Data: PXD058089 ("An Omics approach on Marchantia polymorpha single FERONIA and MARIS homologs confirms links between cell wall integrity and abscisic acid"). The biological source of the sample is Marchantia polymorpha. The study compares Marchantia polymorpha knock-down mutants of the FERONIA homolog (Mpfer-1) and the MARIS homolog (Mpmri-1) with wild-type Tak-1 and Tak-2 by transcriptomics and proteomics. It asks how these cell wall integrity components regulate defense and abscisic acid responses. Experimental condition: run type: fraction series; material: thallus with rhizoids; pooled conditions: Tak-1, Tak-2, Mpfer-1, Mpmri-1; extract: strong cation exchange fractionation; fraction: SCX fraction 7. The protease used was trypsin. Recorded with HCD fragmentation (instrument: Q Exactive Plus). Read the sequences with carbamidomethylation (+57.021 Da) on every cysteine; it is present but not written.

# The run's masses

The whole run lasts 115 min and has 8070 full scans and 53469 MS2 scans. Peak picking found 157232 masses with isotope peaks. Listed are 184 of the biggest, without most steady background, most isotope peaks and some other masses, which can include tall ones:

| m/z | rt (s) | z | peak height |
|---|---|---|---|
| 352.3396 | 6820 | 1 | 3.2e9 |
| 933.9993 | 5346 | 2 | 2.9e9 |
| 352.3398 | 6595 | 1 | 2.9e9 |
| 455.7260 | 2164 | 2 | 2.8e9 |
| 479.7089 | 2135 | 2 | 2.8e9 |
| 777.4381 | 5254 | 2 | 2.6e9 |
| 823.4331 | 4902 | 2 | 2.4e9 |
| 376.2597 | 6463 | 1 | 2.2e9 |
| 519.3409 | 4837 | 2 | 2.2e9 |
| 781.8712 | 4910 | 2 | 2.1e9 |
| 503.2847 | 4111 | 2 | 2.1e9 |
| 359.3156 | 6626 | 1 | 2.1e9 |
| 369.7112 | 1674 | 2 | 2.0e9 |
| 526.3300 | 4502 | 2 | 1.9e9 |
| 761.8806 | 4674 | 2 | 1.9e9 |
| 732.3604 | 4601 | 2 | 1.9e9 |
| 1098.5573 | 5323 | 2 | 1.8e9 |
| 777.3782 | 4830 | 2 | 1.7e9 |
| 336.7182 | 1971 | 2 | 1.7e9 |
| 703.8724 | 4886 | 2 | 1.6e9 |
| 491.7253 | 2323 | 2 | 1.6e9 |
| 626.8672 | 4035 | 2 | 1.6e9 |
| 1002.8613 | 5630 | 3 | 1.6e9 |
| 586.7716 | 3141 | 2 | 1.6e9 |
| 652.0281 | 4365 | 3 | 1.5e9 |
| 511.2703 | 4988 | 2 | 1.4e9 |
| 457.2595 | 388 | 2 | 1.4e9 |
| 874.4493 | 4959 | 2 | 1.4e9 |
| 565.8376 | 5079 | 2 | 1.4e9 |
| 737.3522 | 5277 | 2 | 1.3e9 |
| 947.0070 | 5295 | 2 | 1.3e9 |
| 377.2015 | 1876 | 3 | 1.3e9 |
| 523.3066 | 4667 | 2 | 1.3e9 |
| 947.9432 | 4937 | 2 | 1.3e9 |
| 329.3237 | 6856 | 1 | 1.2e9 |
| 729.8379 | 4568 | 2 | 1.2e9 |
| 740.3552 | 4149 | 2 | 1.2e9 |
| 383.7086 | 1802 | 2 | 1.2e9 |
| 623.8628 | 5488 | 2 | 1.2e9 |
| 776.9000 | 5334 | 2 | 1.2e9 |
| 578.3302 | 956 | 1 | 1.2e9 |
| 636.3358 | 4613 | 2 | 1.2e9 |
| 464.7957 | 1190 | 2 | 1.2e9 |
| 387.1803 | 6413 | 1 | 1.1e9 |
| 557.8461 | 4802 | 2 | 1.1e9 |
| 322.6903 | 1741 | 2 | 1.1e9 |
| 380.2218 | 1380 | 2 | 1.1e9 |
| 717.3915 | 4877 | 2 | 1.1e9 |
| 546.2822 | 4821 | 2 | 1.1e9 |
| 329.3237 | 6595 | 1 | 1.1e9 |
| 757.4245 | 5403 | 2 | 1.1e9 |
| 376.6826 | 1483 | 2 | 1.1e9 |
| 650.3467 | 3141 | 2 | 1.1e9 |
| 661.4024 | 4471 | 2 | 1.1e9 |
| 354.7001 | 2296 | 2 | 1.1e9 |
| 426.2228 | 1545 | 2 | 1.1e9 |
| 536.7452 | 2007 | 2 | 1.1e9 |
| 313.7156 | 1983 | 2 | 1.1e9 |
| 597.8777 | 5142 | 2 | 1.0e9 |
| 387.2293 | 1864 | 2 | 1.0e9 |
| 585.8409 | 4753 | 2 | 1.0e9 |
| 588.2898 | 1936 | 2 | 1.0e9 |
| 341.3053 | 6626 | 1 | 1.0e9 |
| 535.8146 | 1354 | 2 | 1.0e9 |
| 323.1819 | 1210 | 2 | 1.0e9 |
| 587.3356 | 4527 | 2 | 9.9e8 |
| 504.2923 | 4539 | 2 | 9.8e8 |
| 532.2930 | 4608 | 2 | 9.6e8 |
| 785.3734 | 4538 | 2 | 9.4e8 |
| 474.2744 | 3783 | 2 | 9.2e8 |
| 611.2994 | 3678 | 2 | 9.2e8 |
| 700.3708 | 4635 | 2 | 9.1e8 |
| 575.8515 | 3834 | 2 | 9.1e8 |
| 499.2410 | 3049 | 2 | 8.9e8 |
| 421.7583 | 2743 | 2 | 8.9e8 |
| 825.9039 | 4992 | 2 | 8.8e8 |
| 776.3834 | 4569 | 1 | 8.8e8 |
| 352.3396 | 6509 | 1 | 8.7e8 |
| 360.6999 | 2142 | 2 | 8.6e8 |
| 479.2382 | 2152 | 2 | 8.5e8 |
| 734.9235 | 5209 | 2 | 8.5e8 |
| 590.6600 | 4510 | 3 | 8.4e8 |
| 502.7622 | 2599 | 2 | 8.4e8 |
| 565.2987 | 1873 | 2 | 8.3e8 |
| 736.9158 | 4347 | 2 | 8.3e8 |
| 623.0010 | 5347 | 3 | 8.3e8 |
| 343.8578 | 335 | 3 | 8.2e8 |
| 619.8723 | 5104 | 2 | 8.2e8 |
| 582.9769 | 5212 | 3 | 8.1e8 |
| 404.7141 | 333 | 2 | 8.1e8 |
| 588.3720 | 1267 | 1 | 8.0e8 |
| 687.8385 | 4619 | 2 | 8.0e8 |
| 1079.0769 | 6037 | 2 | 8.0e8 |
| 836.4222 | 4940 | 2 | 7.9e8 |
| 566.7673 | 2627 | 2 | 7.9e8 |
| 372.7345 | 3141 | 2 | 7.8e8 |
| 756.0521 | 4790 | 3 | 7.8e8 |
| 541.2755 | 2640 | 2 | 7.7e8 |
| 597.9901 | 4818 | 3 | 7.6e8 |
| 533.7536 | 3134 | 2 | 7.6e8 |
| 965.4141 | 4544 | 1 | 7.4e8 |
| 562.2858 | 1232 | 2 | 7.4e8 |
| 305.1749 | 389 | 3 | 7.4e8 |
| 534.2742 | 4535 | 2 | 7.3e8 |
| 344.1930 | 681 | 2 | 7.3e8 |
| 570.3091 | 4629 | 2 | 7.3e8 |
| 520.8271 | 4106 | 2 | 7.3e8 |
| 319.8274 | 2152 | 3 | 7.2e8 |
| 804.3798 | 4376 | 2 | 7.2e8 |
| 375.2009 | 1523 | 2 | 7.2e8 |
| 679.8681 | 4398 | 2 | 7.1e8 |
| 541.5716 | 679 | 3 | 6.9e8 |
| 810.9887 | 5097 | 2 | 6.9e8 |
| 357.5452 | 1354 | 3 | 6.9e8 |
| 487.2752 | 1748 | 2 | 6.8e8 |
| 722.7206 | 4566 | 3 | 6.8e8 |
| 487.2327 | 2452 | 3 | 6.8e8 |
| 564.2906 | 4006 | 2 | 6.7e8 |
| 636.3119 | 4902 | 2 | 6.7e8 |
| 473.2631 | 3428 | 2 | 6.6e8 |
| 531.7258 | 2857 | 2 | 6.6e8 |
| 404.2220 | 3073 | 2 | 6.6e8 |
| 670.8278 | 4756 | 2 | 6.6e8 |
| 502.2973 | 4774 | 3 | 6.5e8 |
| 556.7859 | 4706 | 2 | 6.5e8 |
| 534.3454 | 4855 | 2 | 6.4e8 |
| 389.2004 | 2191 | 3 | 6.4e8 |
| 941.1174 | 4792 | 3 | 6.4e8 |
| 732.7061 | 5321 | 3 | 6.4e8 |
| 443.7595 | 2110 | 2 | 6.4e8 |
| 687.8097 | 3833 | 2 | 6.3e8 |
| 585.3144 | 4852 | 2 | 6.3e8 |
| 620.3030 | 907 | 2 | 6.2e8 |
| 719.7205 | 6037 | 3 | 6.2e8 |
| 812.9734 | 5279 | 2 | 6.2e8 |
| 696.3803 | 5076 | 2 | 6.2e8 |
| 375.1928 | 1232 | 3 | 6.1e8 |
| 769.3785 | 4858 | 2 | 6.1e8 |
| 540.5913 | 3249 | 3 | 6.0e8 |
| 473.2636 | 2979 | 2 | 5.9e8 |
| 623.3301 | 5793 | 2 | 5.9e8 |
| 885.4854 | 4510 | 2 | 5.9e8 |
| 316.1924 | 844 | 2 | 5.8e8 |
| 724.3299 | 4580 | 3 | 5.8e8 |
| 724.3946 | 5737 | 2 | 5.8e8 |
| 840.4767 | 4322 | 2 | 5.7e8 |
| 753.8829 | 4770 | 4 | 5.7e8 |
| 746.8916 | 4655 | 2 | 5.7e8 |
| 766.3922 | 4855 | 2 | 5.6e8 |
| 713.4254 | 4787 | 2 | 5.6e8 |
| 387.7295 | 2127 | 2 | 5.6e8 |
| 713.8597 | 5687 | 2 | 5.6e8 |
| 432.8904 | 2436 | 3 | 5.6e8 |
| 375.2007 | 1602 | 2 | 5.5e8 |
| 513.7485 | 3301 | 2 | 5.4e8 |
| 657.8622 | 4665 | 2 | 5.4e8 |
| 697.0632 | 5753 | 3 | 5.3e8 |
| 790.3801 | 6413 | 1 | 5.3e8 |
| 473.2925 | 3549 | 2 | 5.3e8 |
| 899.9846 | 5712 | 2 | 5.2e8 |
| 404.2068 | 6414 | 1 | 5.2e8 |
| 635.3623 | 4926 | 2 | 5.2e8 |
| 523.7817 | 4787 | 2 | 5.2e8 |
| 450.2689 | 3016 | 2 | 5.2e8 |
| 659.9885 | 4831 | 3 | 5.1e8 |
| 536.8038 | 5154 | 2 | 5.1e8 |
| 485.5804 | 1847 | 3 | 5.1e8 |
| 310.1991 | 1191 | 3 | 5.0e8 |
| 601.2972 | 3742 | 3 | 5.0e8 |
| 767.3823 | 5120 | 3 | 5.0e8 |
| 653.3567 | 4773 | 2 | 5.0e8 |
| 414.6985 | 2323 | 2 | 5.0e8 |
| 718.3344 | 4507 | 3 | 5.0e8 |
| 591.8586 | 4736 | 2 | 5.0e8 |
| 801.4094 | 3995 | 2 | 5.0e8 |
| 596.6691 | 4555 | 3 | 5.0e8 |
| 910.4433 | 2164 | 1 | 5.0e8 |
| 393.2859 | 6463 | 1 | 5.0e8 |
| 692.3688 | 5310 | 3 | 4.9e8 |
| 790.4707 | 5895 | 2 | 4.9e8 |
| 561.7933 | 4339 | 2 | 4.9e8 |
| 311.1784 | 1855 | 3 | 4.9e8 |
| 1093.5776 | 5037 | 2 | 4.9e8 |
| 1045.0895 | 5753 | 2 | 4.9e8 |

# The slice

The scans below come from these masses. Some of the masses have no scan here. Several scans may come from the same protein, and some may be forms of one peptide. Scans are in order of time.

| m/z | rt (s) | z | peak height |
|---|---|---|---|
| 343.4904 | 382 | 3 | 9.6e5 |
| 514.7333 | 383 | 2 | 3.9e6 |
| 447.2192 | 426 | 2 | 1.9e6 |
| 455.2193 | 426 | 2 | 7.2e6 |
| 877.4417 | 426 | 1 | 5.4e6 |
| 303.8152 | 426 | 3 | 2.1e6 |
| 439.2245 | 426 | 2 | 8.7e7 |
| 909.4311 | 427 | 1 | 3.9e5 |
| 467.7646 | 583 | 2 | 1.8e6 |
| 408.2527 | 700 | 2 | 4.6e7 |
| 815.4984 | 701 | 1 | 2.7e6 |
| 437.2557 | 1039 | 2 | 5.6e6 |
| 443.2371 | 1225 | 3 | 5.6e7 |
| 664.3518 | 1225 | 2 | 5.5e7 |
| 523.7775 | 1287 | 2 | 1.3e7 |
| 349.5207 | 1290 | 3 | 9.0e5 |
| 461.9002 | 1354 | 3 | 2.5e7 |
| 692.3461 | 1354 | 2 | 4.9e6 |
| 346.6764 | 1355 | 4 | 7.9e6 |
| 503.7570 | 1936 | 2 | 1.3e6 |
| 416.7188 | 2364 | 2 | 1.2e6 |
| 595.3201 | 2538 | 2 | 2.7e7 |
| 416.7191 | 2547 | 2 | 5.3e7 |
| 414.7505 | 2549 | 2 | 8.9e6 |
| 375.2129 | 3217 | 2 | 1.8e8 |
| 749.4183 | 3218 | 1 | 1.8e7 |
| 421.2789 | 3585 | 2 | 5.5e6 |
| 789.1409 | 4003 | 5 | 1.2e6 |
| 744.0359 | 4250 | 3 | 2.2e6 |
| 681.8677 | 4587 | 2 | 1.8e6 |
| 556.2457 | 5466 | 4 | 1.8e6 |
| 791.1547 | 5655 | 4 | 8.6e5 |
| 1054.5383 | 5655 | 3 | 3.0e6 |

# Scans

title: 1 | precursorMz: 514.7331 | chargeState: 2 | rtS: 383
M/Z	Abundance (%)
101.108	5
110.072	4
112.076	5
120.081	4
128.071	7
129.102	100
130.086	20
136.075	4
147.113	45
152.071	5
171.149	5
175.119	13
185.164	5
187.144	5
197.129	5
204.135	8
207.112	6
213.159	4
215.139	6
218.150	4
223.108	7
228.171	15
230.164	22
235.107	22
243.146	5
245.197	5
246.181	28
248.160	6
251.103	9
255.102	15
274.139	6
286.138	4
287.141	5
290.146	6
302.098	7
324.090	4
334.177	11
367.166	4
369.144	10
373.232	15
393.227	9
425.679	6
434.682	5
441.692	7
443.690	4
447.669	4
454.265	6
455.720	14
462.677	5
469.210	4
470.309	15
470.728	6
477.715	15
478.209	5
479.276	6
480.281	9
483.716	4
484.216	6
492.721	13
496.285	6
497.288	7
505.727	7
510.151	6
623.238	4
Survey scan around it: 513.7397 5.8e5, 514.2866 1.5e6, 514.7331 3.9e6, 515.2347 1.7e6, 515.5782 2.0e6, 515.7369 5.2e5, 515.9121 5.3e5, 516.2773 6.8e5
Peak identities: 147.113 (y1); 248.160 (y2); 228.171 (b2); 510.151 (b4); 623.238 (b5); 129.102 (y1-H2O); 130.086 (y1-NH3); 505.727 (parent-H2O 2+); 101.108 (immonium K)
Candidate peptides:
1. VKNDIASTK plus an iron(III) ion in place of three protons (+52.911 Da), site not determined	90%
Protein: Uncharacterized protein (Mp_4g15750, A0AAF6BAA6)

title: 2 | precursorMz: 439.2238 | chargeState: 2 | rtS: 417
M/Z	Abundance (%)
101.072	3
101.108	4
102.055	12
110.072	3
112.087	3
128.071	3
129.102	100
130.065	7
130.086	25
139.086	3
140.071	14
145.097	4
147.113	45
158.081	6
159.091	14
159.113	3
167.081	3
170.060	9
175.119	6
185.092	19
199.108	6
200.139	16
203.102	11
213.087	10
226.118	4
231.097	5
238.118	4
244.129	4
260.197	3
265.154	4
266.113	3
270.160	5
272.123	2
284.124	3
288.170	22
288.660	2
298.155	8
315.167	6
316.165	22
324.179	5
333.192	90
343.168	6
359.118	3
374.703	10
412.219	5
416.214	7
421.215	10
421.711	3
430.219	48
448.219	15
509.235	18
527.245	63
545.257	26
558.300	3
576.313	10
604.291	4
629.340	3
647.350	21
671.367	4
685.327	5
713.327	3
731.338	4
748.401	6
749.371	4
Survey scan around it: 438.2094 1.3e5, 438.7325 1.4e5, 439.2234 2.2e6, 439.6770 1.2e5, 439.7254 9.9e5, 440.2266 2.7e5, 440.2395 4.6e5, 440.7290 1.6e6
Peak identities: 147.113 (y1); 333.192 (y2); 448.219 (y3); 576.313 (y4); 288.660 (y4 2+); 647.350 (y5); 324.179 (y5 2+); 748.401 (y6); 374.703 (y6 2+); 231.097 (b2); 545.257 (b5); 731.338 (b6); 129.102 (y1-H2O); 130.086 (y1-NH3); 316.165 (y2-NH3); 558.300 (y4-H2O); 629.340 (y5-H2O); 213.087 (b2-H2O); 284.124 (b3-H2O); 412.219 (b4-H2O); 527.245 (b5-H2O); 713.327 (b6-H2O); 102.055 (a1); 203.102 (a2); 430.219 (parent-H2O 2+); 200.139 (int(AK)); 244.129 (int(KD)); 315.167 (int(AKD)); 416.214 (int(TAKD)); 101.108 (immonium K); 159.091 (immonium W)
Candidate peptides:
1. ETAKDWK	99%
Protein: Anaphase-promoting complex subunit 5 (AXG93_3960s1470, A0A176VKF9)

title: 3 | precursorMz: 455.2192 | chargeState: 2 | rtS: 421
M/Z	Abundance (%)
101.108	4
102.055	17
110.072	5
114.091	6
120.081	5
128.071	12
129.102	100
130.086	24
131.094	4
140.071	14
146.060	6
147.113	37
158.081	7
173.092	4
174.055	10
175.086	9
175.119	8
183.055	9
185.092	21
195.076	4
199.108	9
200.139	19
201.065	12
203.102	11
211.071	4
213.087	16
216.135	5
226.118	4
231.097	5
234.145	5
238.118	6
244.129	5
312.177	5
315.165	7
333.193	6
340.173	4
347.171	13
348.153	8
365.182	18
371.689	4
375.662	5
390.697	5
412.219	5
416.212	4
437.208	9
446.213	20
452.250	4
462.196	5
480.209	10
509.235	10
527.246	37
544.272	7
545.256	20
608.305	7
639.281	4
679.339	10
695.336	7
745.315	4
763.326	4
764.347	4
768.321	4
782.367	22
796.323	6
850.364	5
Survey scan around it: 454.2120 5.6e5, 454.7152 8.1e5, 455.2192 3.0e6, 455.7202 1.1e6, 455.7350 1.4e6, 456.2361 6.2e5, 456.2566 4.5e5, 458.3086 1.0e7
Relative to scan 2, the neutral mass is about 31.99 Da heavier. Recurring here: that scan's b2, b5 and y1. Shifted by that mass: scan 2's b6 to 763.326, y2 to 365.182, y3 to 480.209, y4 to 608.305, y5 to 679.339.
Peak identities: 147.113 (y1); 365.182 (y2); 480.209 (y3); 608.305 (y4); 679.339 (y5); 340.173 (y5 2+); 390.697 (y6 2+); 231.097 (b2); 545.256 (b5); 763.326 (b6); 129.102 (y1-H2O); 130.086 (y1-NH3); 347.171 (y2-H2O); 348.153 (y2-NH3); 462.196 (y3-H2O); 213.087 (b2-H2O); 412.219 (b4-H2O); 527.246 (b5-H2O); 745.315 (b6-H2O); 102.055 (a1); 203.102 (a2); 446.213 (parent-H2O 2+); 315.165 (int(AKD)); 416.212 (int(TAKD)); 101.108 (immonium K)
Candidate peptides:
1. ETAKDW(+31.99)K	90%
Protein: Anaphase-promoting complex subunit 5 (AXG93_3960s1470, A0A176VKF9)

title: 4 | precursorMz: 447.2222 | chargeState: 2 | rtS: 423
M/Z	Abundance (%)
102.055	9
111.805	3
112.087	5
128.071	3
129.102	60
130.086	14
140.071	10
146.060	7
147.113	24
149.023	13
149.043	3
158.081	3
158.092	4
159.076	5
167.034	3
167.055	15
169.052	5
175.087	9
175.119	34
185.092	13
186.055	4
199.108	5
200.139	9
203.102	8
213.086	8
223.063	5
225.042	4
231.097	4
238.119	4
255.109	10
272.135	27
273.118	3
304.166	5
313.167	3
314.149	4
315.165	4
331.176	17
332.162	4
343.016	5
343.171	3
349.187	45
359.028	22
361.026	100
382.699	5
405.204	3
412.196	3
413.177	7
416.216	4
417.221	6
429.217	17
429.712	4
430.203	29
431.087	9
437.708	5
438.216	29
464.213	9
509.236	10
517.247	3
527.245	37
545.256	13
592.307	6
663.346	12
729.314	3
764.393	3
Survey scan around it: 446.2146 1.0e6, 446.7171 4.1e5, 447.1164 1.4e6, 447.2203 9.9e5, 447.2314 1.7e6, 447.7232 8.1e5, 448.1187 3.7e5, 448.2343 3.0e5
Relative to scan 2, this peptide measures about 16.00 Da heavier. Shared peaks include scan 2's b2, b5 and y1. Shifted by that mass: scan 2's y2 to 349.187, y3 to 464.213, y4 to 592.307, y5 to 663.346, y6 to 764.393.
Peak identities: 147.113 (y1); 349.187 (y2); 464.213 (y3); 592.307 (y4); 663.346 (y5); 764.393 (y6); 382.699 (y6 2+); 231.097 (b2); 545.256 (b5); 129.102 (y1-H2O); 130.086 (y1-NH3); 331.176 (y2-H2O); 332.162 (y2-NH3); 213.086 (b2-H2O); 527.245 (b5-H2O); 729.314 (b6-H2O); 102.055 (a1); 203.102 (a2); 438.216 (parent-H2O 2+); 315.165 (int(AKD)); 416.216 (int(TAKD))
Candidate peptides:
1. ETAKDW(+15.99)K	90%
Protein: Anaphase-promoting complex subunit 5 (AXG93_3960s1470, A0A176VKF9)

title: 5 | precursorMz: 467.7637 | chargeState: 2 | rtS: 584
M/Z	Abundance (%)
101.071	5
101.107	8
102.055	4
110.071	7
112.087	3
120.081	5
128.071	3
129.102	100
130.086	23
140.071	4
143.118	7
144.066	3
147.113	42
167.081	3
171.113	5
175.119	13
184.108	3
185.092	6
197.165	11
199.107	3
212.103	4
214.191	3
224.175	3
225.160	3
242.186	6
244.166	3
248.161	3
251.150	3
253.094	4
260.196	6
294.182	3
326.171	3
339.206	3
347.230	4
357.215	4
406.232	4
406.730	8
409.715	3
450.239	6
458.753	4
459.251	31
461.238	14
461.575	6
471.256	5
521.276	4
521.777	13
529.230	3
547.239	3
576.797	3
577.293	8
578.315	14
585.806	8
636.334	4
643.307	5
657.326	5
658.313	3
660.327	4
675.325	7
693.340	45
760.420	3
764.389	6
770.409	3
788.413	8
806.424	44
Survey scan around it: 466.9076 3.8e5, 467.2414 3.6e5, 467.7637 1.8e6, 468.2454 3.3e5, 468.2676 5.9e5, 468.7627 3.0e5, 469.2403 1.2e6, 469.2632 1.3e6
Peak identities: 147.113 (y1); 260.196 (y2); 347.230 (y3); 578.315 (y6); 693.340 (y7); 806.424 (y8); 242.186 (b2); 357.215 (b3); 675.325 (b7); 788.413 (b8); 129.102 (y1-H2O); 130.086 (y1-NH3); 224.175 (b2-H2O); 225.160 (b2-NH3); 339.206 (b3-H2O); 657.326 (b7-H2O); 770.409 (b8-H2O); 101.107 (a1); 214.191 (a2); 760.420 (a8); 458.753 (parent-H2O 2+); 459.251 (parent-NH3 2+)
Candidate peptides:
1. KLDSGSSLK	99%
Protein: Uncharacterized protein (AXG93_2520s1200, A0A176W3L1)

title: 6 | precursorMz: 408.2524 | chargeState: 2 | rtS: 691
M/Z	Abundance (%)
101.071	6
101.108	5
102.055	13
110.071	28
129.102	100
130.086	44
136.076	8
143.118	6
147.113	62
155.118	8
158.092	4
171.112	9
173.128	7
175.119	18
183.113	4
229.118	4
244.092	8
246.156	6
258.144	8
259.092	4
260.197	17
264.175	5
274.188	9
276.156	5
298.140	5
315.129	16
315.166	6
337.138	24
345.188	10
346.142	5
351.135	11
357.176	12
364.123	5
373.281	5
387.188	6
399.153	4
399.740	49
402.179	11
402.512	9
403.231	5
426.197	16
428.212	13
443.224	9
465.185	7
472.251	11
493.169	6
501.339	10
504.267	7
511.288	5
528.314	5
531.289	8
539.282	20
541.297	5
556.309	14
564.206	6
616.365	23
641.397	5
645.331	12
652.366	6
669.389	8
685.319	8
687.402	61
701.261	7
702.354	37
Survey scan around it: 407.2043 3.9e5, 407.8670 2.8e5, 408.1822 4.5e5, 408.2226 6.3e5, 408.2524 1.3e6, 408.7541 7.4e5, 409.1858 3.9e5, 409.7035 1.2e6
Peak identities: 147.113 (y1); 260.197 (y2); 373.281 (y3); 501.339 (y4); 616.365 (y5); 687.402 (y6); 315.166 (b3); 443.224 (b4); 556.309 (b5); 669.389 (b6); 129.102 (y1-H2O); 130.086 (y1-NH3); 183.113 (b2-NH3); 298.140 (b3-NH3); 426.197 (b4-NH3); 539.282 (b5-NH3); 652.366 (b6-NH3); 101.108 (a1); 528.314 (a5); 641.397 (a6); 399.740 (parent-NH3 2+); 244.092 (int(DQ)); 315.129 (int(ADQ)); 357.176 (int(DQL)); 428.212 (int(ADQL)); 101.071 (immonium Q)
Candidate peptides:
1. KADQLLK	99%
Protein: Uncharacterized protein (Mp_4g15750, A0AAF6BAA6)

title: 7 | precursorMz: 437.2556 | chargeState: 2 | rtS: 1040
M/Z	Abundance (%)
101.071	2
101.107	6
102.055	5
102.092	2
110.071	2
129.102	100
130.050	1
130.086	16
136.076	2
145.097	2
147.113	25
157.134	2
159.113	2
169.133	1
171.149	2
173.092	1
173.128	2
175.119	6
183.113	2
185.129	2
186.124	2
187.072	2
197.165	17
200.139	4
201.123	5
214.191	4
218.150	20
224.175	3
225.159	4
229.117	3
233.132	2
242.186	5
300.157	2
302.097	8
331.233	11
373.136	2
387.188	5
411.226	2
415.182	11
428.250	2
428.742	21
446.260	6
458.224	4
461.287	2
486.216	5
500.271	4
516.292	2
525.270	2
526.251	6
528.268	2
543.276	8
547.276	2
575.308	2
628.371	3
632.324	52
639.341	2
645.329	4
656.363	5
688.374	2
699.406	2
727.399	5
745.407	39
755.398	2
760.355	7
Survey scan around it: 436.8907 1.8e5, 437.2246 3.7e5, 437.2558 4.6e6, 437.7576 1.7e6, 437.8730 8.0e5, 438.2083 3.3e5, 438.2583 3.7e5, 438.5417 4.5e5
Peak identities: 147.113 (y1); 218.150 (y2); 331.233 (y3); 446.260 (y4); 575.308 (y5); 632.324 (y6); 745.407 (y7); 242.186 (b2); 428.250 (b4); 543.276 (b5); 656.363 (b6); 727.399 (b7); 129.102 (y1-H2O); 130.086 (y1-NH3); 200.139 (y2-H2O); 201.123 (y2-NH3); 224.175 (b2-H2O); 225.159 (b2-NH3); 411.226 (b4-NH3); 525.270 (b5-H2O); 526.251 (b5-NH3); 101.107 (a1); 214.191 (a2); 699.406 (a7); 428.742 (parent-NH3 2+); 157.134 (int(IA-CO)); 185.129 (int(IA)); 187.072 (int(GE)); 229.117 (int(DI)); 300.157 (int(IGE)); 302.097 (int(GED)); 415.182 (int(IGED)); 102.055 (immonium E)
Candidate peptides:
1. KIGEDIAK	99%
Protein: Anaphase-promoting complex subunit 5 (AXG93_3960s1470, A0A176VKF9)

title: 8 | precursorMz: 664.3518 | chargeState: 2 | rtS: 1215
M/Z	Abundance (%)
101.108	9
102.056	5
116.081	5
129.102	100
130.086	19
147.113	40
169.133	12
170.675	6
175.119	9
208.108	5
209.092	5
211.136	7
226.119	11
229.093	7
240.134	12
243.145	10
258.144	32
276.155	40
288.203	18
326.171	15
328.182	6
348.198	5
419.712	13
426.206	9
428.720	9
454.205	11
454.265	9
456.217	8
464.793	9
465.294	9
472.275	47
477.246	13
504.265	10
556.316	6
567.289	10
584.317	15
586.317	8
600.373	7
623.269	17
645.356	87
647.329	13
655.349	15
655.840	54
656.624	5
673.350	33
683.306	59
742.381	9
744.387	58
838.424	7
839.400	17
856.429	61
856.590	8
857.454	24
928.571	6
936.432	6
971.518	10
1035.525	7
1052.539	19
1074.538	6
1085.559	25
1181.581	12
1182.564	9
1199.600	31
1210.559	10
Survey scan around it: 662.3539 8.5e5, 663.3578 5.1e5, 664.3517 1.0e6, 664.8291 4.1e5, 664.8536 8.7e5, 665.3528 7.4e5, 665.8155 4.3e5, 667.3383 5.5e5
Peak identities: 147.113 (y1); 276.155 (y2); 472.275 (y4); 586.317 (y5); 673.350 (y6); 744.387 (y7); 971.518 (y9); 1085.559 (y10); 1199.600 (y11); 243.145 (b2); 584.317 (b5); 655.349 (b6); 328.182 (b6 2+); 742.381 (b7); 856.429 (b8); 428.720 (b8 2+); 477.246 (b9 2+); 1052.539 (b10); 1181.581 (b11); 129.102 (y1-H2O); 130.086 (y1-NH3); 258.144 (y2-H2O); 454.265 (y4-H2O); 1182.564 (y11-NH3); 226.119 (b2-NH3); 454.205 (b4-NH3); 567.289 (b5-NH3); 838.424 (b8-H2O); 839.400 (b8-NH3); 419.712 (b8-H2O 2+); 1035.525 (b10-NH3); 101.108 (a1); 556.316 (a5); 655.840 (parent-NH3 2+); 229.093 (int(NN)); 326.171 (int(PVE)); 456.217 (int(NNNL)); 102.056 (immonium E)
Candidate peptides:
1. KNNNLASNPVEK	99%
Protein: Uncharacterized protein (Mp_4g15750, A0AAF6BAA6)

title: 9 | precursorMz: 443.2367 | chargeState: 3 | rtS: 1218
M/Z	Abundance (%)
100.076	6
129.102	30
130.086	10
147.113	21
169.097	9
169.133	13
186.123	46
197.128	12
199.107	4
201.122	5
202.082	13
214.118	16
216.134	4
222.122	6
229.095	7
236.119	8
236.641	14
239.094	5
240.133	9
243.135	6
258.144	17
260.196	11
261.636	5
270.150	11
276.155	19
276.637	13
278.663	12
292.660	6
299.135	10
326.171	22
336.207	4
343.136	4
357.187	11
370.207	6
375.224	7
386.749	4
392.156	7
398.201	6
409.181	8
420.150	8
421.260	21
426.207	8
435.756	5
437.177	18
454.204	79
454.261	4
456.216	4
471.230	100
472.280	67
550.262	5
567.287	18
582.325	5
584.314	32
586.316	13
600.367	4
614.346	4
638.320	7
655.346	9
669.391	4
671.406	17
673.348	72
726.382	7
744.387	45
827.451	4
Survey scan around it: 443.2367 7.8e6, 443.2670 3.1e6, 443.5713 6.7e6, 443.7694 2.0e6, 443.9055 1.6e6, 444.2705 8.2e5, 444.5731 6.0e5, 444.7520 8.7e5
The same neutral mass as scan 8, in a different charge state and at about the same time. The peaks in common include scan 8's b5, b6, y1, y2, y4, y5, y6 and y7.
Peak identities: 147.113 (y1); 276.155 (y2); 375.224 (y3); 472.280 (y4); 236.641 (y4 2+); 586.316 (y5); 673.348 (y6); 744.387 (y7); 357.187 (b3); 471.230 (b4); 236.119 (b4 2+); 584.314 (b5); 292.660 (b5 2+); 655.346 (b6); 129.102 (y1-H2O); 130.086 (y1-NH3); 258.144 (y2-H2O); 454.261 (y4-H2O); 726.382 (y7-H2O); 454.204 (b4-NH3); 567.287 (b5-NH3); 638.320 (b6-NH3); 169.133 (int(PV-CO)); 197.128 (int(PV)); 202.082 (int(SN)); 229.095 (int(NN)); 299.135 (int(SNP)); 326.171 (int(PVE)); 343.136 (int(NNN)); 398.201 (int(SNPV)); 456.216 (int(NNNL))
Candidate peptides:
1. KNNNLASNPVEK	99%
Protein: Uncharacterized protein (Mp_4g15750, A0AAF6BAA6)

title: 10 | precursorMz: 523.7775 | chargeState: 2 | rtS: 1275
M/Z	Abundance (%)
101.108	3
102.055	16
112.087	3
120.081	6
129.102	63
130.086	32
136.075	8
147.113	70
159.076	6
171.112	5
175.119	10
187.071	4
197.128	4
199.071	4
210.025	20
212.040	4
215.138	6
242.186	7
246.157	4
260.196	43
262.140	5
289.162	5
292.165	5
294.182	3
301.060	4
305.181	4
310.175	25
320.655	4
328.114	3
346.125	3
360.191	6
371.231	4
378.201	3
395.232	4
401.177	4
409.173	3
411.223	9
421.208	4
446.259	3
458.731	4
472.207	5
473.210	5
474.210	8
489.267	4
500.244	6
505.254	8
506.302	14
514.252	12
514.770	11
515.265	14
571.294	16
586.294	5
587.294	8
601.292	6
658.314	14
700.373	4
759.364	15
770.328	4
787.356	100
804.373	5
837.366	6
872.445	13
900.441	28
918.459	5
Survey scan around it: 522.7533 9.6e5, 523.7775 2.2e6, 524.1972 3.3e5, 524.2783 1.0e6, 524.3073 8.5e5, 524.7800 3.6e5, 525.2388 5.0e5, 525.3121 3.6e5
Peak identities: 147.113 (y1); 260.196 (y2); 446.259 (y4); 401.177 (b3); 500.244 (b4); 601.292 (b5); 658.314 (b6); 787.356 (b7); 900.441 (b8); 129.102 (y1-H2O); 130.086 (y1-NH3); 242.186 (y2-H2O); 371.231 (y3-H2O); 320.655 (b6-H2O 2+); 770.328 (b7-NH3); 759.364 (a7); 872.445 (a8); 514.770 (parent-H2O 2+); 515.265 (parent-NH3 2+); 159.076 (int(TG)); 187.071 (int(GE)); 101.108 (immonium K); 102.055 (immonium E); 112.087 (immonium R-NH3)
Candidate peptides:
1. RDEVTGELK	99%
Protein: Uncharacterized protein (AXG93_2520s1200, A0A176W3L1)

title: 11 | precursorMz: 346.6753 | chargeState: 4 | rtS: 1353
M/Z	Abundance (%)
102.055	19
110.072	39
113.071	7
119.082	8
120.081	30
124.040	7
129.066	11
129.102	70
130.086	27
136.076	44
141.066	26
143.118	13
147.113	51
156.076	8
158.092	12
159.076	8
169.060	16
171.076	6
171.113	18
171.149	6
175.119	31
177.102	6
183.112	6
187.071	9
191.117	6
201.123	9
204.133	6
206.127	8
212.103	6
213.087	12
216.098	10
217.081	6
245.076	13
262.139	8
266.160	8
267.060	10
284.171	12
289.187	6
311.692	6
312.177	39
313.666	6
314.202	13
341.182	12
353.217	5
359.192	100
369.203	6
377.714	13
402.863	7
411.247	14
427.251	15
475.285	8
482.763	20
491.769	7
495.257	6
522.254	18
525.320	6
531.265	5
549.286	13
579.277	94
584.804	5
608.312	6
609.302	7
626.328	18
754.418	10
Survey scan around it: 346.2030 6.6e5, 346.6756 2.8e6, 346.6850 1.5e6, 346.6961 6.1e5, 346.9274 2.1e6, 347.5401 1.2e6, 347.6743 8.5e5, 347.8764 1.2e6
Peak identities: 147.113 (y1); 284.171 (y2); 626.328 (y5); 313.666 (y5 2+); 754.418 (y6); 377.714 (y6 2+); 427.251 (y7 2+); 491.769 (y8 2+); 549.286 (y9 2+); 584.804 (y10 2+); 216.098 (b2); 129.102 (y1-H2O); 130.086 (y1-NH3); 266.160 (y2-H2O); 608.312 (y5-H2O); 609.302 (y5-NH3); 369.203 (y6-NH3 2+); 482.763 (y8-H2O 2+); 102.055 (immonium E); 110.072 (immonium H)
Candidate peptides:
1. TNADEVKDNLHK	90%
Protein: Ribosome assembly factor mrt4 (AXG93_4170s1060, A0A176VNW3)

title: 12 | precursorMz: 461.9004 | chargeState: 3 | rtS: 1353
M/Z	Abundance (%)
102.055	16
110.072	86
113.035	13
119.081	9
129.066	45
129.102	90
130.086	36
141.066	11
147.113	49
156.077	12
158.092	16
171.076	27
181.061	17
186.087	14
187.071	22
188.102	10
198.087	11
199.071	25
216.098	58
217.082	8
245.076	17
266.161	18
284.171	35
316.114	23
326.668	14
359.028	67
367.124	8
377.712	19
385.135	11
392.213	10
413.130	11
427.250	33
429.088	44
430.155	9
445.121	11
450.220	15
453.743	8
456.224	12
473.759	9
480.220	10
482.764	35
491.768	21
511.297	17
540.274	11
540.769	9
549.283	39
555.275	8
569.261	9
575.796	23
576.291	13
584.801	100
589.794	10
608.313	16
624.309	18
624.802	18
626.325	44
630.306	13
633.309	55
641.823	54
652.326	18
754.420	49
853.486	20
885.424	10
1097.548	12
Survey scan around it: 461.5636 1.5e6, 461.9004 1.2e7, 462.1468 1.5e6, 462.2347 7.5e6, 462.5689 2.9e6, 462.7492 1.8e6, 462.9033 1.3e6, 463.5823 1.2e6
Same neutral mass as scan 11, in a different charge state and at about the same time. Recurring here: scan 11's y2, y5, y6, y6 2+, y7 2+, y8 2+, y9 2+ and y10 2+.
Peak identities: 147.113 (y1); 284.171 (y2); 511.297 (y4); 626.325 (y5); 754.420 (y6); 377.712 (y6 2+); 853.486 (y7); 427.250 (y7 2+); 491.768 (y8 2+); 1097.548 (y9); 549.283 (y9 2+); 584.801 (y10 2+); 641.823 (y11 2+); 216.098 (b2); 129.102 (y1-H2O); 130.086 (y1-NH3); 266.161 (y2-H2O); 608.313 (y5-H2O); 482.764 (y8-H2O 2+); 540.274 (y9-H2O 2+); 540.769 (y9-NH3 2+); 575.796 (y10-H2O 2+); 576.291 (y10-NH3 2+); 633.309 (y11-NH3 2+); 198.087 (b2-H2O); 199.071 (b2-NH3); 385.135 (b4-NH3); 188.102 (a2); 456.224 (parent-NH3 3+); 158.092 (int(NA-CO)); 186.087 (int(NA)); 187.071 (int(AD)); 217.082 (int(DE-CO)); 245.076 (int(DE)); 316.114 (int(ADE)); 430.155 (int(NADE)); 480.220 (int(DNLH)); 102.055 (immonium E); 110.072 (immonium H)
Candidate peptides:
1. TNADEVKDNLHK	99%
Protein: Ribosome assembly factor mrt4 (AXG93_4170s1060, A0A176VNW3)

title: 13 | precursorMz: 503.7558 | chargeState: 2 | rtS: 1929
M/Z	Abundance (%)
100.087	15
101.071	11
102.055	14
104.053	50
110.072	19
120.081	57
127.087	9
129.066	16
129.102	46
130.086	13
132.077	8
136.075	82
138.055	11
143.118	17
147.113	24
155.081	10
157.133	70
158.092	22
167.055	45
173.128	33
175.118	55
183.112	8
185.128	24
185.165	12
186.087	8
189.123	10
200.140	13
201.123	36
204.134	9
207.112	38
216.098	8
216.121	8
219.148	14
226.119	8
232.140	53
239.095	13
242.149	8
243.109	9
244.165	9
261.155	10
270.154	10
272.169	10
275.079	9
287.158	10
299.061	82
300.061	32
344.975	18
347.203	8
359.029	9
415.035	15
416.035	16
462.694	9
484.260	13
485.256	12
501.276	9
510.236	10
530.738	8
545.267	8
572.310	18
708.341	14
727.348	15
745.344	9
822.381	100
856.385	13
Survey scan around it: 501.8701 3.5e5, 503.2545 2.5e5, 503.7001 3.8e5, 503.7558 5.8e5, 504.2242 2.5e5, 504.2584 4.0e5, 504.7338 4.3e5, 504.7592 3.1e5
Peak identities: 175.118 (y1); 232.140 (y2); 708.341 (y8); 822.381 (y10); 185.128 (b2); 242.149 (b3); 158.092 (y1-NH3); 157.133 (a2); 120.081 (immonium F)
Candidate peptides:
1. ALGGGGGSFAGR	90%
Protein: WRKY domain-containing protein (AXG93_3846s1090, A0A176VKW7)

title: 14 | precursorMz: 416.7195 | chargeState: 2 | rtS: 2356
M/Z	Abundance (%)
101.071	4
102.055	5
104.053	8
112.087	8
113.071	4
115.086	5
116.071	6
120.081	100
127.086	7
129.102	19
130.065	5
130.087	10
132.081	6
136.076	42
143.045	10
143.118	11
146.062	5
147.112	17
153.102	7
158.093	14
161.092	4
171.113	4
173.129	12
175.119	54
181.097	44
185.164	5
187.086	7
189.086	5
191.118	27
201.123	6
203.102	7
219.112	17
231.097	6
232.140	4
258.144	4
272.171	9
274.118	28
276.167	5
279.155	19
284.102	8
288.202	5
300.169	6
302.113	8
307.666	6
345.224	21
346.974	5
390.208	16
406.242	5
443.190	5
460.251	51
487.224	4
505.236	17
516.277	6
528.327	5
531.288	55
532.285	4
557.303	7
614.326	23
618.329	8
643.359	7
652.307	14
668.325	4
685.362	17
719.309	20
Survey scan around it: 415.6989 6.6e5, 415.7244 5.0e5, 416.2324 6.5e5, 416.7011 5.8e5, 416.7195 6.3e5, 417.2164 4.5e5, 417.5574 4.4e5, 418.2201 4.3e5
Peak identities: 175.119 (y1); 288.202 (y2); 345.224 (y3); 460.251 (y4); 557.303 (y5); 279.155 (y5 2+); 614.326 (y6); 307.666 (y6 2+); 685.362 (y7); 219.112 (b2); 158.093 (y1-NH3); 191.118 (a2); 143.118 (int(GL-CO)); 171.113 (int(GL)); 112.087 (immonium R-NH3); 120.081 (immonium F)
Candidate peptides:
1. FAGPDGLR	99%
Protein: Uncharacterized protein (Mp_4g15750, A0AAF6BAA6)

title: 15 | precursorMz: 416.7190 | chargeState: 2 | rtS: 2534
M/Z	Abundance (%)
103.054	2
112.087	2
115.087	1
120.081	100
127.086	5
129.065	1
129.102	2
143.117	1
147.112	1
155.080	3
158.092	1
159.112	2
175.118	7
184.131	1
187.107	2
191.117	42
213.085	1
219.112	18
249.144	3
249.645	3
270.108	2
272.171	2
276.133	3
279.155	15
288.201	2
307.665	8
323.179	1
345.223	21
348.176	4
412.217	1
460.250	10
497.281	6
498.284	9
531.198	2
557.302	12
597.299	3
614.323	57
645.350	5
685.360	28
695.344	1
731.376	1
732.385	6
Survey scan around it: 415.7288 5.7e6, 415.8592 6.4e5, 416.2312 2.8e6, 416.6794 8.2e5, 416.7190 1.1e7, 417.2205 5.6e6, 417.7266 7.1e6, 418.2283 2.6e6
Same precursor as scan 14, but 3 min later. Shared peaks include scan 14's y2, y3, y4, y5, y5 2+, y6, y6 2+ and y7.
Peak identities: 175.118 (y1); 288.201 (y2); 345.223 (y3); 460.250 (y4); 557.302 (y5); 279.155 (y5 2+); 614.323 (y6); 307.665 (y6 2+); 685.360 (y7); 219.112 (b2); 276.133 (b3); 158.092 (y1-NH3); 597.299 (y6-NH3); 191.117 (a2); 127.086 (int(GP-CO)); 129.065 (int(AG)); 155.080 (int(GP)); 213.085 (int(PD)); 270.108 (int(GPD)); 112.087 (immonium R-NH3); 120.081 (immonium F)
Candidate peptides:
1. FAGPDGLR	99%
Protein: Uncharacterized protein (Mp_4g15750, A0AAF6BAA6)

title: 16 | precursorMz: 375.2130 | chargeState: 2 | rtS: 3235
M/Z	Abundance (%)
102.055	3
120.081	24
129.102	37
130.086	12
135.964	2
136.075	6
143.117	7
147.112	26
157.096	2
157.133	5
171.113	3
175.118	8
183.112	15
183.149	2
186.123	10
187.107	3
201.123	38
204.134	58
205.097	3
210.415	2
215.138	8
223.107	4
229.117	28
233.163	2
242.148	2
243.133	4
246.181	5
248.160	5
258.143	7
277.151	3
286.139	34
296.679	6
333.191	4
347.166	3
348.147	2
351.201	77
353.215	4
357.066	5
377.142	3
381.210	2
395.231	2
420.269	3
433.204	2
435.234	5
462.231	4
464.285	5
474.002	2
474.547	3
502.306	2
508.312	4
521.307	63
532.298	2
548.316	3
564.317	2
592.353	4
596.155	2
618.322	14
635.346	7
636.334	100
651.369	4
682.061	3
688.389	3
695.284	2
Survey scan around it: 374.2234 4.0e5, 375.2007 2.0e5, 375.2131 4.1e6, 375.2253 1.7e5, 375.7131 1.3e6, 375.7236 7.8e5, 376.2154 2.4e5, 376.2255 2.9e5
Peak identities: 147.112 (y1); 204.134 (y2); 351.201 (y3); 464.285 (y4); 521.307 (y5); 636.334 (y6); 229.117 (b2); 286.139 (b3); 129.102 (y1-H2O); 130.086 (y1-NH3); 186.123 (y2-H2O); 187.107 (y2-NH3); 333.191 (y3-H2O); 618.322 (y6-H2O); 381.210 (b4-H2O); 201.123 (a2); 258.143 (a3); 143.117 (int(GI-CO)); 171.113 (int(GI)); 205.097 (int(FG)); 433.204 (int(DGIF)); 120.081 (immonium F)
Candidate peptides:
1. IDGIFGK	99%
Protein: Uncharacterized protein (Mp_4g15750, A0AAF6BAA6)

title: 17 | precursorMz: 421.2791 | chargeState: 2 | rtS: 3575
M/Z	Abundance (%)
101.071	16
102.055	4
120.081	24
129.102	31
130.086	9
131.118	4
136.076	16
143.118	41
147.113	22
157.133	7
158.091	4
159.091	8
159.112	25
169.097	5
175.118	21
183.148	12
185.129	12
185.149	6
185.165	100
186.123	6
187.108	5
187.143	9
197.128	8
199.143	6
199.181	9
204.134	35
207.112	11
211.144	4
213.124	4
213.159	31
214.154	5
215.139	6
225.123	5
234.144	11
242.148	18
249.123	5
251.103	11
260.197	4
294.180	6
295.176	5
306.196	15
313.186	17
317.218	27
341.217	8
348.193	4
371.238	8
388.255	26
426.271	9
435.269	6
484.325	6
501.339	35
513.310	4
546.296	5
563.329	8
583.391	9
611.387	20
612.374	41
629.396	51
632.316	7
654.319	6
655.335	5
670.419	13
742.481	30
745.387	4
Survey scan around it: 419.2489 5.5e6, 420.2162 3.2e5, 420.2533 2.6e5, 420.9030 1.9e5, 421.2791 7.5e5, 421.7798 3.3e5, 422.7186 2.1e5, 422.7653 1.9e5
Peak identities: 147.113 (y1); 204.134 (y2); 317.218 (y3); 388.255 (y4); 501.339 (y5); 629.396 (y6); 742.481 (y7); 213.159 (b2); 341.217 (b3); 129.102 (y1-H2O); 130.086 (y1-NH3); 186.123 (y2-H2O); 187.108 (y2-NH3); 612.374 (y6-NH3); 185.165 (a2); 157.133 (int(IA-CO)); 185.129 (int(IA)); 214.154 (int(LQ-CO)); 242.148 (int(LQ)); 313.186 (int(QIA)); 426.271 (int(LQIA)); 101.071 (immonium Q)
Candidate peptides:
1. VLQIALGK	99%
Protein: Ribosome assembly factor mrt4 (AXG93_4170s1060, A0A176VNW3)

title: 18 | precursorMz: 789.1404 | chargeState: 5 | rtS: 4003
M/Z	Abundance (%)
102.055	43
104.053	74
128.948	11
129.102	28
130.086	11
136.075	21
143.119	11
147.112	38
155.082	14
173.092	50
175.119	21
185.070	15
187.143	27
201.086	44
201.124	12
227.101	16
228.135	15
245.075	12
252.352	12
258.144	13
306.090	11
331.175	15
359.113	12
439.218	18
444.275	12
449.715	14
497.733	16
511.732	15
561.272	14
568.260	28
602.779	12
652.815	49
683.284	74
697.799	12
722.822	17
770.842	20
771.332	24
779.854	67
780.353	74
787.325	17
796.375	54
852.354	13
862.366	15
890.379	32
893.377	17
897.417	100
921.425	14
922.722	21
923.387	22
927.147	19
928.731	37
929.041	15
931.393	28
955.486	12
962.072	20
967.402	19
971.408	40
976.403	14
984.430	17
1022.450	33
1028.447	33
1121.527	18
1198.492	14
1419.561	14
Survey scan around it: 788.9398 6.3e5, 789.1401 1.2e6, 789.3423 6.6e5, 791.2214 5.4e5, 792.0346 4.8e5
Peak identities: none made
Candidate peptides: not identified

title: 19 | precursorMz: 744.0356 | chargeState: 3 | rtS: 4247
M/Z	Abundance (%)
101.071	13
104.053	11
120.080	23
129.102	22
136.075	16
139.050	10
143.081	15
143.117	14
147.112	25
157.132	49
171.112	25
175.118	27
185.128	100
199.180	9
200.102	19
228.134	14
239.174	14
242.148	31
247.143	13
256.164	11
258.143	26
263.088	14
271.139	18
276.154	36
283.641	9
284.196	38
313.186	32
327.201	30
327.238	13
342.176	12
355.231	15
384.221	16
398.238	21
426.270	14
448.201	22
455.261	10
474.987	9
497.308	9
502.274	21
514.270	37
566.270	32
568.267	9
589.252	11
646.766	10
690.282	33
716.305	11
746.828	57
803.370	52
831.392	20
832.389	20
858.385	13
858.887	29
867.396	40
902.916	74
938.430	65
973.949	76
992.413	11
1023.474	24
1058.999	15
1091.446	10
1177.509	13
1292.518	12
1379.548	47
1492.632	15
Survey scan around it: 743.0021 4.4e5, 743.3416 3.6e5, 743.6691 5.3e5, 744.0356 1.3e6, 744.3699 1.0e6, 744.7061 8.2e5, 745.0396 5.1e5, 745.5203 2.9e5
Peak identities: 147.112 (y1); 276.154 (y2); 448.201 (y4); 992.413 (y9); 1177.509 (y11); 589.252 (y11 2+); 1292.518 (y12); 646.766 (y12 2+); 1379.548 (y13); 690.282 (y13 2+); 1492.632 (y14); 746.828 (y14 2+); 803.370 (y15 2+); 867.396 (y16 2+); 902.916 (y17 2+); 938.430 (y18 2+); 973.949 (y19 2+); 1023.474 (y20 2+); 1058.999 (y21 2+); 185.128 (b2); 284.196 (b3); 355.231 (b4); 426.270 (b5); 497.308 (b6); 129.102 (y1-H2O); 258.143 (y2-H2O); 858.385 (y16-H2O 2+); 858.887 (y16-NH3 2+); 157.132 (a2); 327.238 (a4); 143.081 (int(AA)); 143.117 (int(AV-CO)); 171.112 (int(AV)); 200.102 (int(AQ)); 242.148 (int(QL)); 271.139 (int(AAQ)); 313.186 (int(AQL)); 342.176 (int(AAAQ)); 384.221 (int(AAQL)); 101.071 (immonium Q)
Candidate peptides:
1. LAVAAAQLISDNASDRADGDEK	99%
Protein: WRKY domain-containing protein (AXG93_3846s1090, A0A176VKW7)

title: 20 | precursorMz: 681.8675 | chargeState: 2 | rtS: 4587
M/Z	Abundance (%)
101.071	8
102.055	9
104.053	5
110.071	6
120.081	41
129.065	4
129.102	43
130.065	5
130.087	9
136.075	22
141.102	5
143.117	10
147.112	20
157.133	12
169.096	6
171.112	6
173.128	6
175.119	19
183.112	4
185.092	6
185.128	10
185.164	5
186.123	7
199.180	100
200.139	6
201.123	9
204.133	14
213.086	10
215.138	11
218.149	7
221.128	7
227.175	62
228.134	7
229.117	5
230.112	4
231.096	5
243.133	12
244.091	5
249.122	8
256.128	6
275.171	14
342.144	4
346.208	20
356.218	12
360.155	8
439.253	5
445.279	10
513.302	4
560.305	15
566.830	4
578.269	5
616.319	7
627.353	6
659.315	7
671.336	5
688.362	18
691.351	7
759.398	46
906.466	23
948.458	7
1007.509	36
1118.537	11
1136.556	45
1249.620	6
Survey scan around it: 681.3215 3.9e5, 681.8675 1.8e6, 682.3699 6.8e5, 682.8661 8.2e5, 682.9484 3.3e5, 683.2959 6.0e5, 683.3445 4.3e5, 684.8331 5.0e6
Peak identities: 147.112 (y1); 204.133 (y2); 275.171 (y3); 346.208 (y4); 445.279 (y5); 560.305 (y6); 688.362 (y7); 759.398 (y8); 906.466 (y9); 1007.509 (y10); 1136.556 (y11); 227.175 (b2); 356.218 (b3); 129.102 (y1-H2O); 130.087 (y1-NH3); 186.123 (y2-H2O); 671.336 (y7-NH3); 1118.537 (y11-H2O); 616.319 (y12-H2O 2+); 439.253 (b4-H2O); 199.180 (a2); 129.065 (int(AG)); 143.117 (int(VA-CO)); 171.112 (int(VA)); 213.086 (int(ET-H2O)); 215.138 (int(LE-CO)); 221.128 (int(TF-CO)); 231.096 (int(ET)); 243.133 (int(LE)); 244.091 (int(QD)); 249.122 (int(TF)); 101.071 (immonium Q); 102.055 (immonium E); 120.081 (immonium F)
Candidate peptides:
1. LLETFAQDVAAGK	99%
Protein: Uncharacterized protein (Mp_1g11420, A0AAF6AP04)

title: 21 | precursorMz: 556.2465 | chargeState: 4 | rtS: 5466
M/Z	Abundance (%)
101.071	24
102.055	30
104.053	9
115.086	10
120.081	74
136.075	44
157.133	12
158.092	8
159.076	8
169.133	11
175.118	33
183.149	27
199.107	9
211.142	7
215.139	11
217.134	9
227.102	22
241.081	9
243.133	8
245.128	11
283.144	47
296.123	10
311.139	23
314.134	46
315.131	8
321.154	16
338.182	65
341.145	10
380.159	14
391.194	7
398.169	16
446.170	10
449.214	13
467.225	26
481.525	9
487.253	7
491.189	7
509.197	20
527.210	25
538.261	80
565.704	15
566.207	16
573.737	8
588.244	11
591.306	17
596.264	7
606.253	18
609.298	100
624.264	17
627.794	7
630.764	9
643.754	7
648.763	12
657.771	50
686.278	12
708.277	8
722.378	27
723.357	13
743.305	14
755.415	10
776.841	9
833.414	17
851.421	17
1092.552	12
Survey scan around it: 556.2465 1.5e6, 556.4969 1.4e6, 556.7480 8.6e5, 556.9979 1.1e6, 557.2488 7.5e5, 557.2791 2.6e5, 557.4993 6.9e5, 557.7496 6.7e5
Peak identities: none made
Candidate peptides: unidentified

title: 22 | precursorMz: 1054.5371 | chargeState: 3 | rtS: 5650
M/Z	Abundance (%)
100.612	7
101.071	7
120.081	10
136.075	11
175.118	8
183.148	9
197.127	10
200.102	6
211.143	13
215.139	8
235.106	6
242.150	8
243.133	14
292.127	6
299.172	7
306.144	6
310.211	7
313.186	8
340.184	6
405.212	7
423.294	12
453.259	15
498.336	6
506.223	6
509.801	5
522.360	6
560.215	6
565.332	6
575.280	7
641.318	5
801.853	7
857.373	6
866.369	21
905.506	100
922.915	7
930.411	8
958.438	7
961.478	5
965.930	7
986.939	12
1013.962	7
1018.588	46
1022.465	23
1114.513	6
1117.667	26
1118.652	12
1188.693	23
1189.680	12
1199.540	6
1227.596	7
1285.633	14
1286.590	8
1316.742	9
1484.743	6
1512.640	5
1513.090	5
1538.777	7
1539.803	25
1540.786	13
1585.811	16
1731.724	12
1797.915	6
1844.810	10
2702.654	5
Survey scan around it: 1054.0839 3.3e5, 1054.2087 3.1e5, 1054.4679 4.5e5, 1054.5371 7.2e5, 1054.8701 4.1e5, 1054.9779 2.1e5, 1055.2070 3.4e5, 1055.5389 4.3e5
Peak identities: 565.332 (y5); 905.506 (y9); 453.259 (y9 2+); 1018.588 (y10); 509.801 (y10 2+); 1117.667 (y11); 1188.693 (y12); 1316.742 (y13); 243.133 (b2); 1285.633 (b11); 801.853 (b14 2+); 1731.724 (b15); 866.369 (b15 2+); 1844.810 (b16); 922.915 (b16 2+); 986.939 (b17 2+); 1022.465 (b18 2+); 1227.596 (b22 2+); 857.373 (b15-H2O 2+); 1013.962 (b18-NH3 2+); 215.139 (a2); 183.148 (int(LP-CO)); 200.102 (int(QA)); 211.143 (int(LP)); 235.106 (int(AY)); 242.150 (int(LQ)); 299.172 (int(QAV)); 306.144 (int(AAY)); 310.211 (int(VLP)); 313.186 (int(LQA)); 575.280 (int(PTAAYA)); 101.071 (immonium Q); 136.075 (immonium Y)
Candidate peptides:
1. IEEESEGLRELSDDELQAVLPTAAYALAK via the M+1 peak	90%
Protein: Uncharacterized protein (AXG93_2520s1200, A0A176W3L1)

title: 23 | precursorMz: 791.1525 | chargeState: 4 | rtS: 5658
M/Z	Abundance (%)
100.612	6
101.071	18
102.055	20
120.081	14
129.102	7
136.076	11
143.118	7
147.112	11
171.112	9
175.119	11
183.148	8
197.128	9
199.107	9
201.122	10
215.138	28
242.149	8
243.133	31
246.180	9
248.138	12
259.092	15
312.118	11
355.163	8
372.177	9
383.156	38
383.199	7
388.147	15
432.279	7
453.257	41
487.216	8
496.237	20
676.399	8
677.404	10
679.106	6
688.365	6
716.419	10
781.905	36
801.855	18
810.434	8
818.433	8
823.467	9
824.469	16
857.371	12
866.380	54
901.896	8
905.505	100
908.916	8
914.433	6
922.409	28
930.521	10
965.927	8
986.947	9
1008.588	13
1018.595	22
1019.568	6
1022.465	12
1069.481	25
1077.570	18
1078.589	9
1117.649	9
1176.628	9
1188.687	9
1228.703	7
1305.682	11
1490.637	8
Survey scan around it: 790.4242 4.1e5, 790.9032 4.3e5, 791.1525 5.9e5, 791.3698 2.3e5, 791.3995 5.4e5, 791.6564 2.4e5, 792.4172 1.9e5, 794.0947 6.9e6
Peak identities: 147.112 (y1); 905.505 (y9); 453.257 (y9 2+); 1018.595 (y10); 1117.649 (y11); 1188.687 (y12); 243.133 (b2); 372.177 (b3); 801.855 (b14 2+); 866.380 (b15 2+); 986.947 (b17 2+); 1022.465 (b18 2+); 129.102 (y1-H2O); 201.122 (y2-NH3); 857.371 (b15-H2O 2+); 215.138 (a2); 143.118 (int(GL-CO)); 171.112 (int(GL)); 199.107 (int(PT)); 242.149 (int(LQ)); 259.092 (int(EE)); 101.071 (immonium Q); 102.055 (immonium E); 136.076 (immonium Y)
Candidate peptides:
1. IEEESEGLRELSDDELQAVLPTAAYALAK via the M+1 peak	90%
Protein: Uncharacterized protein (AXG93_2520s1200, A0A176W3L1)

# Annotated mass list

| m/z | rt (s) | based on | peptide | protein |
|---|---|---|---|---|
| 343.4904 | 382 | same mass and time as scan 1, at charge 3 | VKNDIASTK with an iron(III) ion in place of three protons (+52.911 Da); the site is not settled | Uncharacterized protein (A0AAF6BAA6) |
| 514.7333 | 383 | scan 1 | VKNDIASTK, carrying an iron(III) ion in place of three protons (+52.911 Da) at an undetermined site | Uncharacterized protein (A0AAF6BAA6) |
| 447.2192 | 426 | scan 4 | ETAKDW(+15.99)K | Anaphase-promoting complex subunit 5 (A0A176VKF9) |
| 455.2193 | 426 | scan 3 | ETAKDW(+31.99)K | Anaphase-promoting complex subunit 5 (A0A176VKF9) |
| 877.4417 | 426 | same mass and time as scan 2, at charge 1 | ETAKDWK | Anaphase-promoting complex subunit 5 (A0A176VKF9) |
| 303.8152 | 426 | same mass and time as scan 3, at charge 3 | ETAKDW(+31.99)K | Anaphase-promoting complex subunit 5 (A0A176VKF9) |
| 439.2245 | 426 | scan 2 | ETAKDWK | Anaphase-promoting complex subunit 5 (A0A176VKF9) |
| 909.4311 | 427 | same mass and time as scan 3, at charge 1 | ETAKDW(+31.99)K | Anaphase-promoting complex subunit 5 (A0A176VKF9) |
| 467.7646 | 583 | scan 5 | KLDSGSSLK | Uncharacterized protein (A0A176W3L1) |
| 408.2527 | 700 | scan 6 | KADQLLK | Uncharacterized protein (A0AAF6BAA6) |
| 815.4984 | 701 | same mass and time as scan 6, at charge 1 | KADQLLK | Uncharacterized protein (A0AAF6BAA6) |
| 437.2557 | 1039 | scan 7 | KIGEDIAK | Anaphase-promoting complex subunit 5 (A0A176VKF9) |
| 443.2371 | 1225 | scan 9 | KNNNLASNPVEK | Uncharacterized protein (A0AAF6BAA6) |
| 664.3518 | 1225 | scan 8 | KNNNLASNPVEK | Uncharacterized protein (A0AAF6BAA6) |
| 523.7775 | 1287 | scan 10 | RDEVTGELK | Uncharacterized protein (A0A176W3L1) |
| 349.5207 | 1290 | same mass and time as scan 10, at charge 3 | RDEVTGELK | Uncharacterized protein (A0A176W3L1) |
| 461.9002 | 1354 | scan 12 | TNADEVKDNLHK | Ribosome assembly factor mrt4 (A0A176VNW3) |
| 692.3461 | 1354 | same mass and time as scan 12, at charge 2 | TNADEVKDNLHK | Ribosome assembly factor mrt4 (A0A176VNW3) |
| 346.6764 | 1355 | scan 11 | TNADEVKDNLHK | Ribosome assembly factor mrt4 (A0A176VNW3) |
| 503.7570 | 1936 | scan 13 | ALGGGGGSFAGR | WRKY domain-containing protein (A0A176VKW7) |
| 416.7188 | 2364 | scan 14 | FAGPDGLR | Uncharacterized protein (A0AAF6BAA6) |
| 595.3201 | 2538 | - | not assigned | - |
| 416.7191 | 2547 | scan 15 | FAGPDGLR | Uncharacterized protein (A0AAF6BAA6) |
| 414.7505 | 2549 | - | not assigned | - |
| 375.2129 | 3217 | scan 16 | IDGIFGK | Uncharacterized protein (A0AAF6BAA6) |
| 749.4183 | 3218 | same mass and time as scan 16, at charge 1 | IDGIFGK | Uncharacterized protein (A0AAF6BAA6) |
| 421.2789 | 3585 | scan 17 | VLQIALGK | Ribosome assembly factor mrt4 (A0A176VNW3) |
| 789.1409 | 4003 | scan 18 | not assigned | - |
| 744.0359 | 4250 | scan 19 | LAVAAAQLISDNASDRADGDEK | WRKY domain-containing protein (A0A176VKW7) |
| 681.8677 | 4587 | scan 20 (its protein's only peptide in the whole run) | LLETFAQDVAAGK | Uncharacterized protein (A0AAF6AP04) (rests on one peptide) |
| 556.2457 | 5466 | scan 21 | not assigned | - |
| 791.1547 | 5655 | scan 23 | IEEESEGLRELSDDELQAVLPTAAYALAK via the M+1 peak | Uncharacterized protein (A0A176W3L1) |
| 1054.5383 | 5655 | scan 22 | IEEESEGLRELSDDELQAVLPTAAYALAK via the M+1 peak | Uncharacterized protein (A0A176W3L1) |

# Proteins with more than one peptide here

- Scans 1, 6, 8, 9, 14, 15 and 16: 5 peptides of Uncharacterized protein (Mp_4g15750, A0AAF6BAA6). These scans cover residues 96-102, 116-123, 166-184 and 200-208 of its 253 residues.
- Scans 2, 3, 4 and 7: 2 peptides of Anaphase-promoting complex subunit 5 (AXG93_3960s1470, A0A176VKF9). These scans cover residues 992-1006 of its 1117 residues.
- Scans 5, 10, 22 and 23: 3 peptides of Uncharacterized protein (AXG93_2520s1200, A0A176W3L1). These scans cover residues 84-92, 171-199 and 270-278 of its 323 residues.
- Scans 11, 12 and 17: 2 peptides of Ribosome assembly factor mrt4 (AXG93_4170s1060, A0A176VNW3). These scans cover residues 126-145 of its 284 residues.
- Scans 13 and 19: 2 peptides of WRKY domain-containing protein (AXG93_3846s1090, A0A176VKW7). These scans cover residues 82-93 and 369-390 of its 714 residues.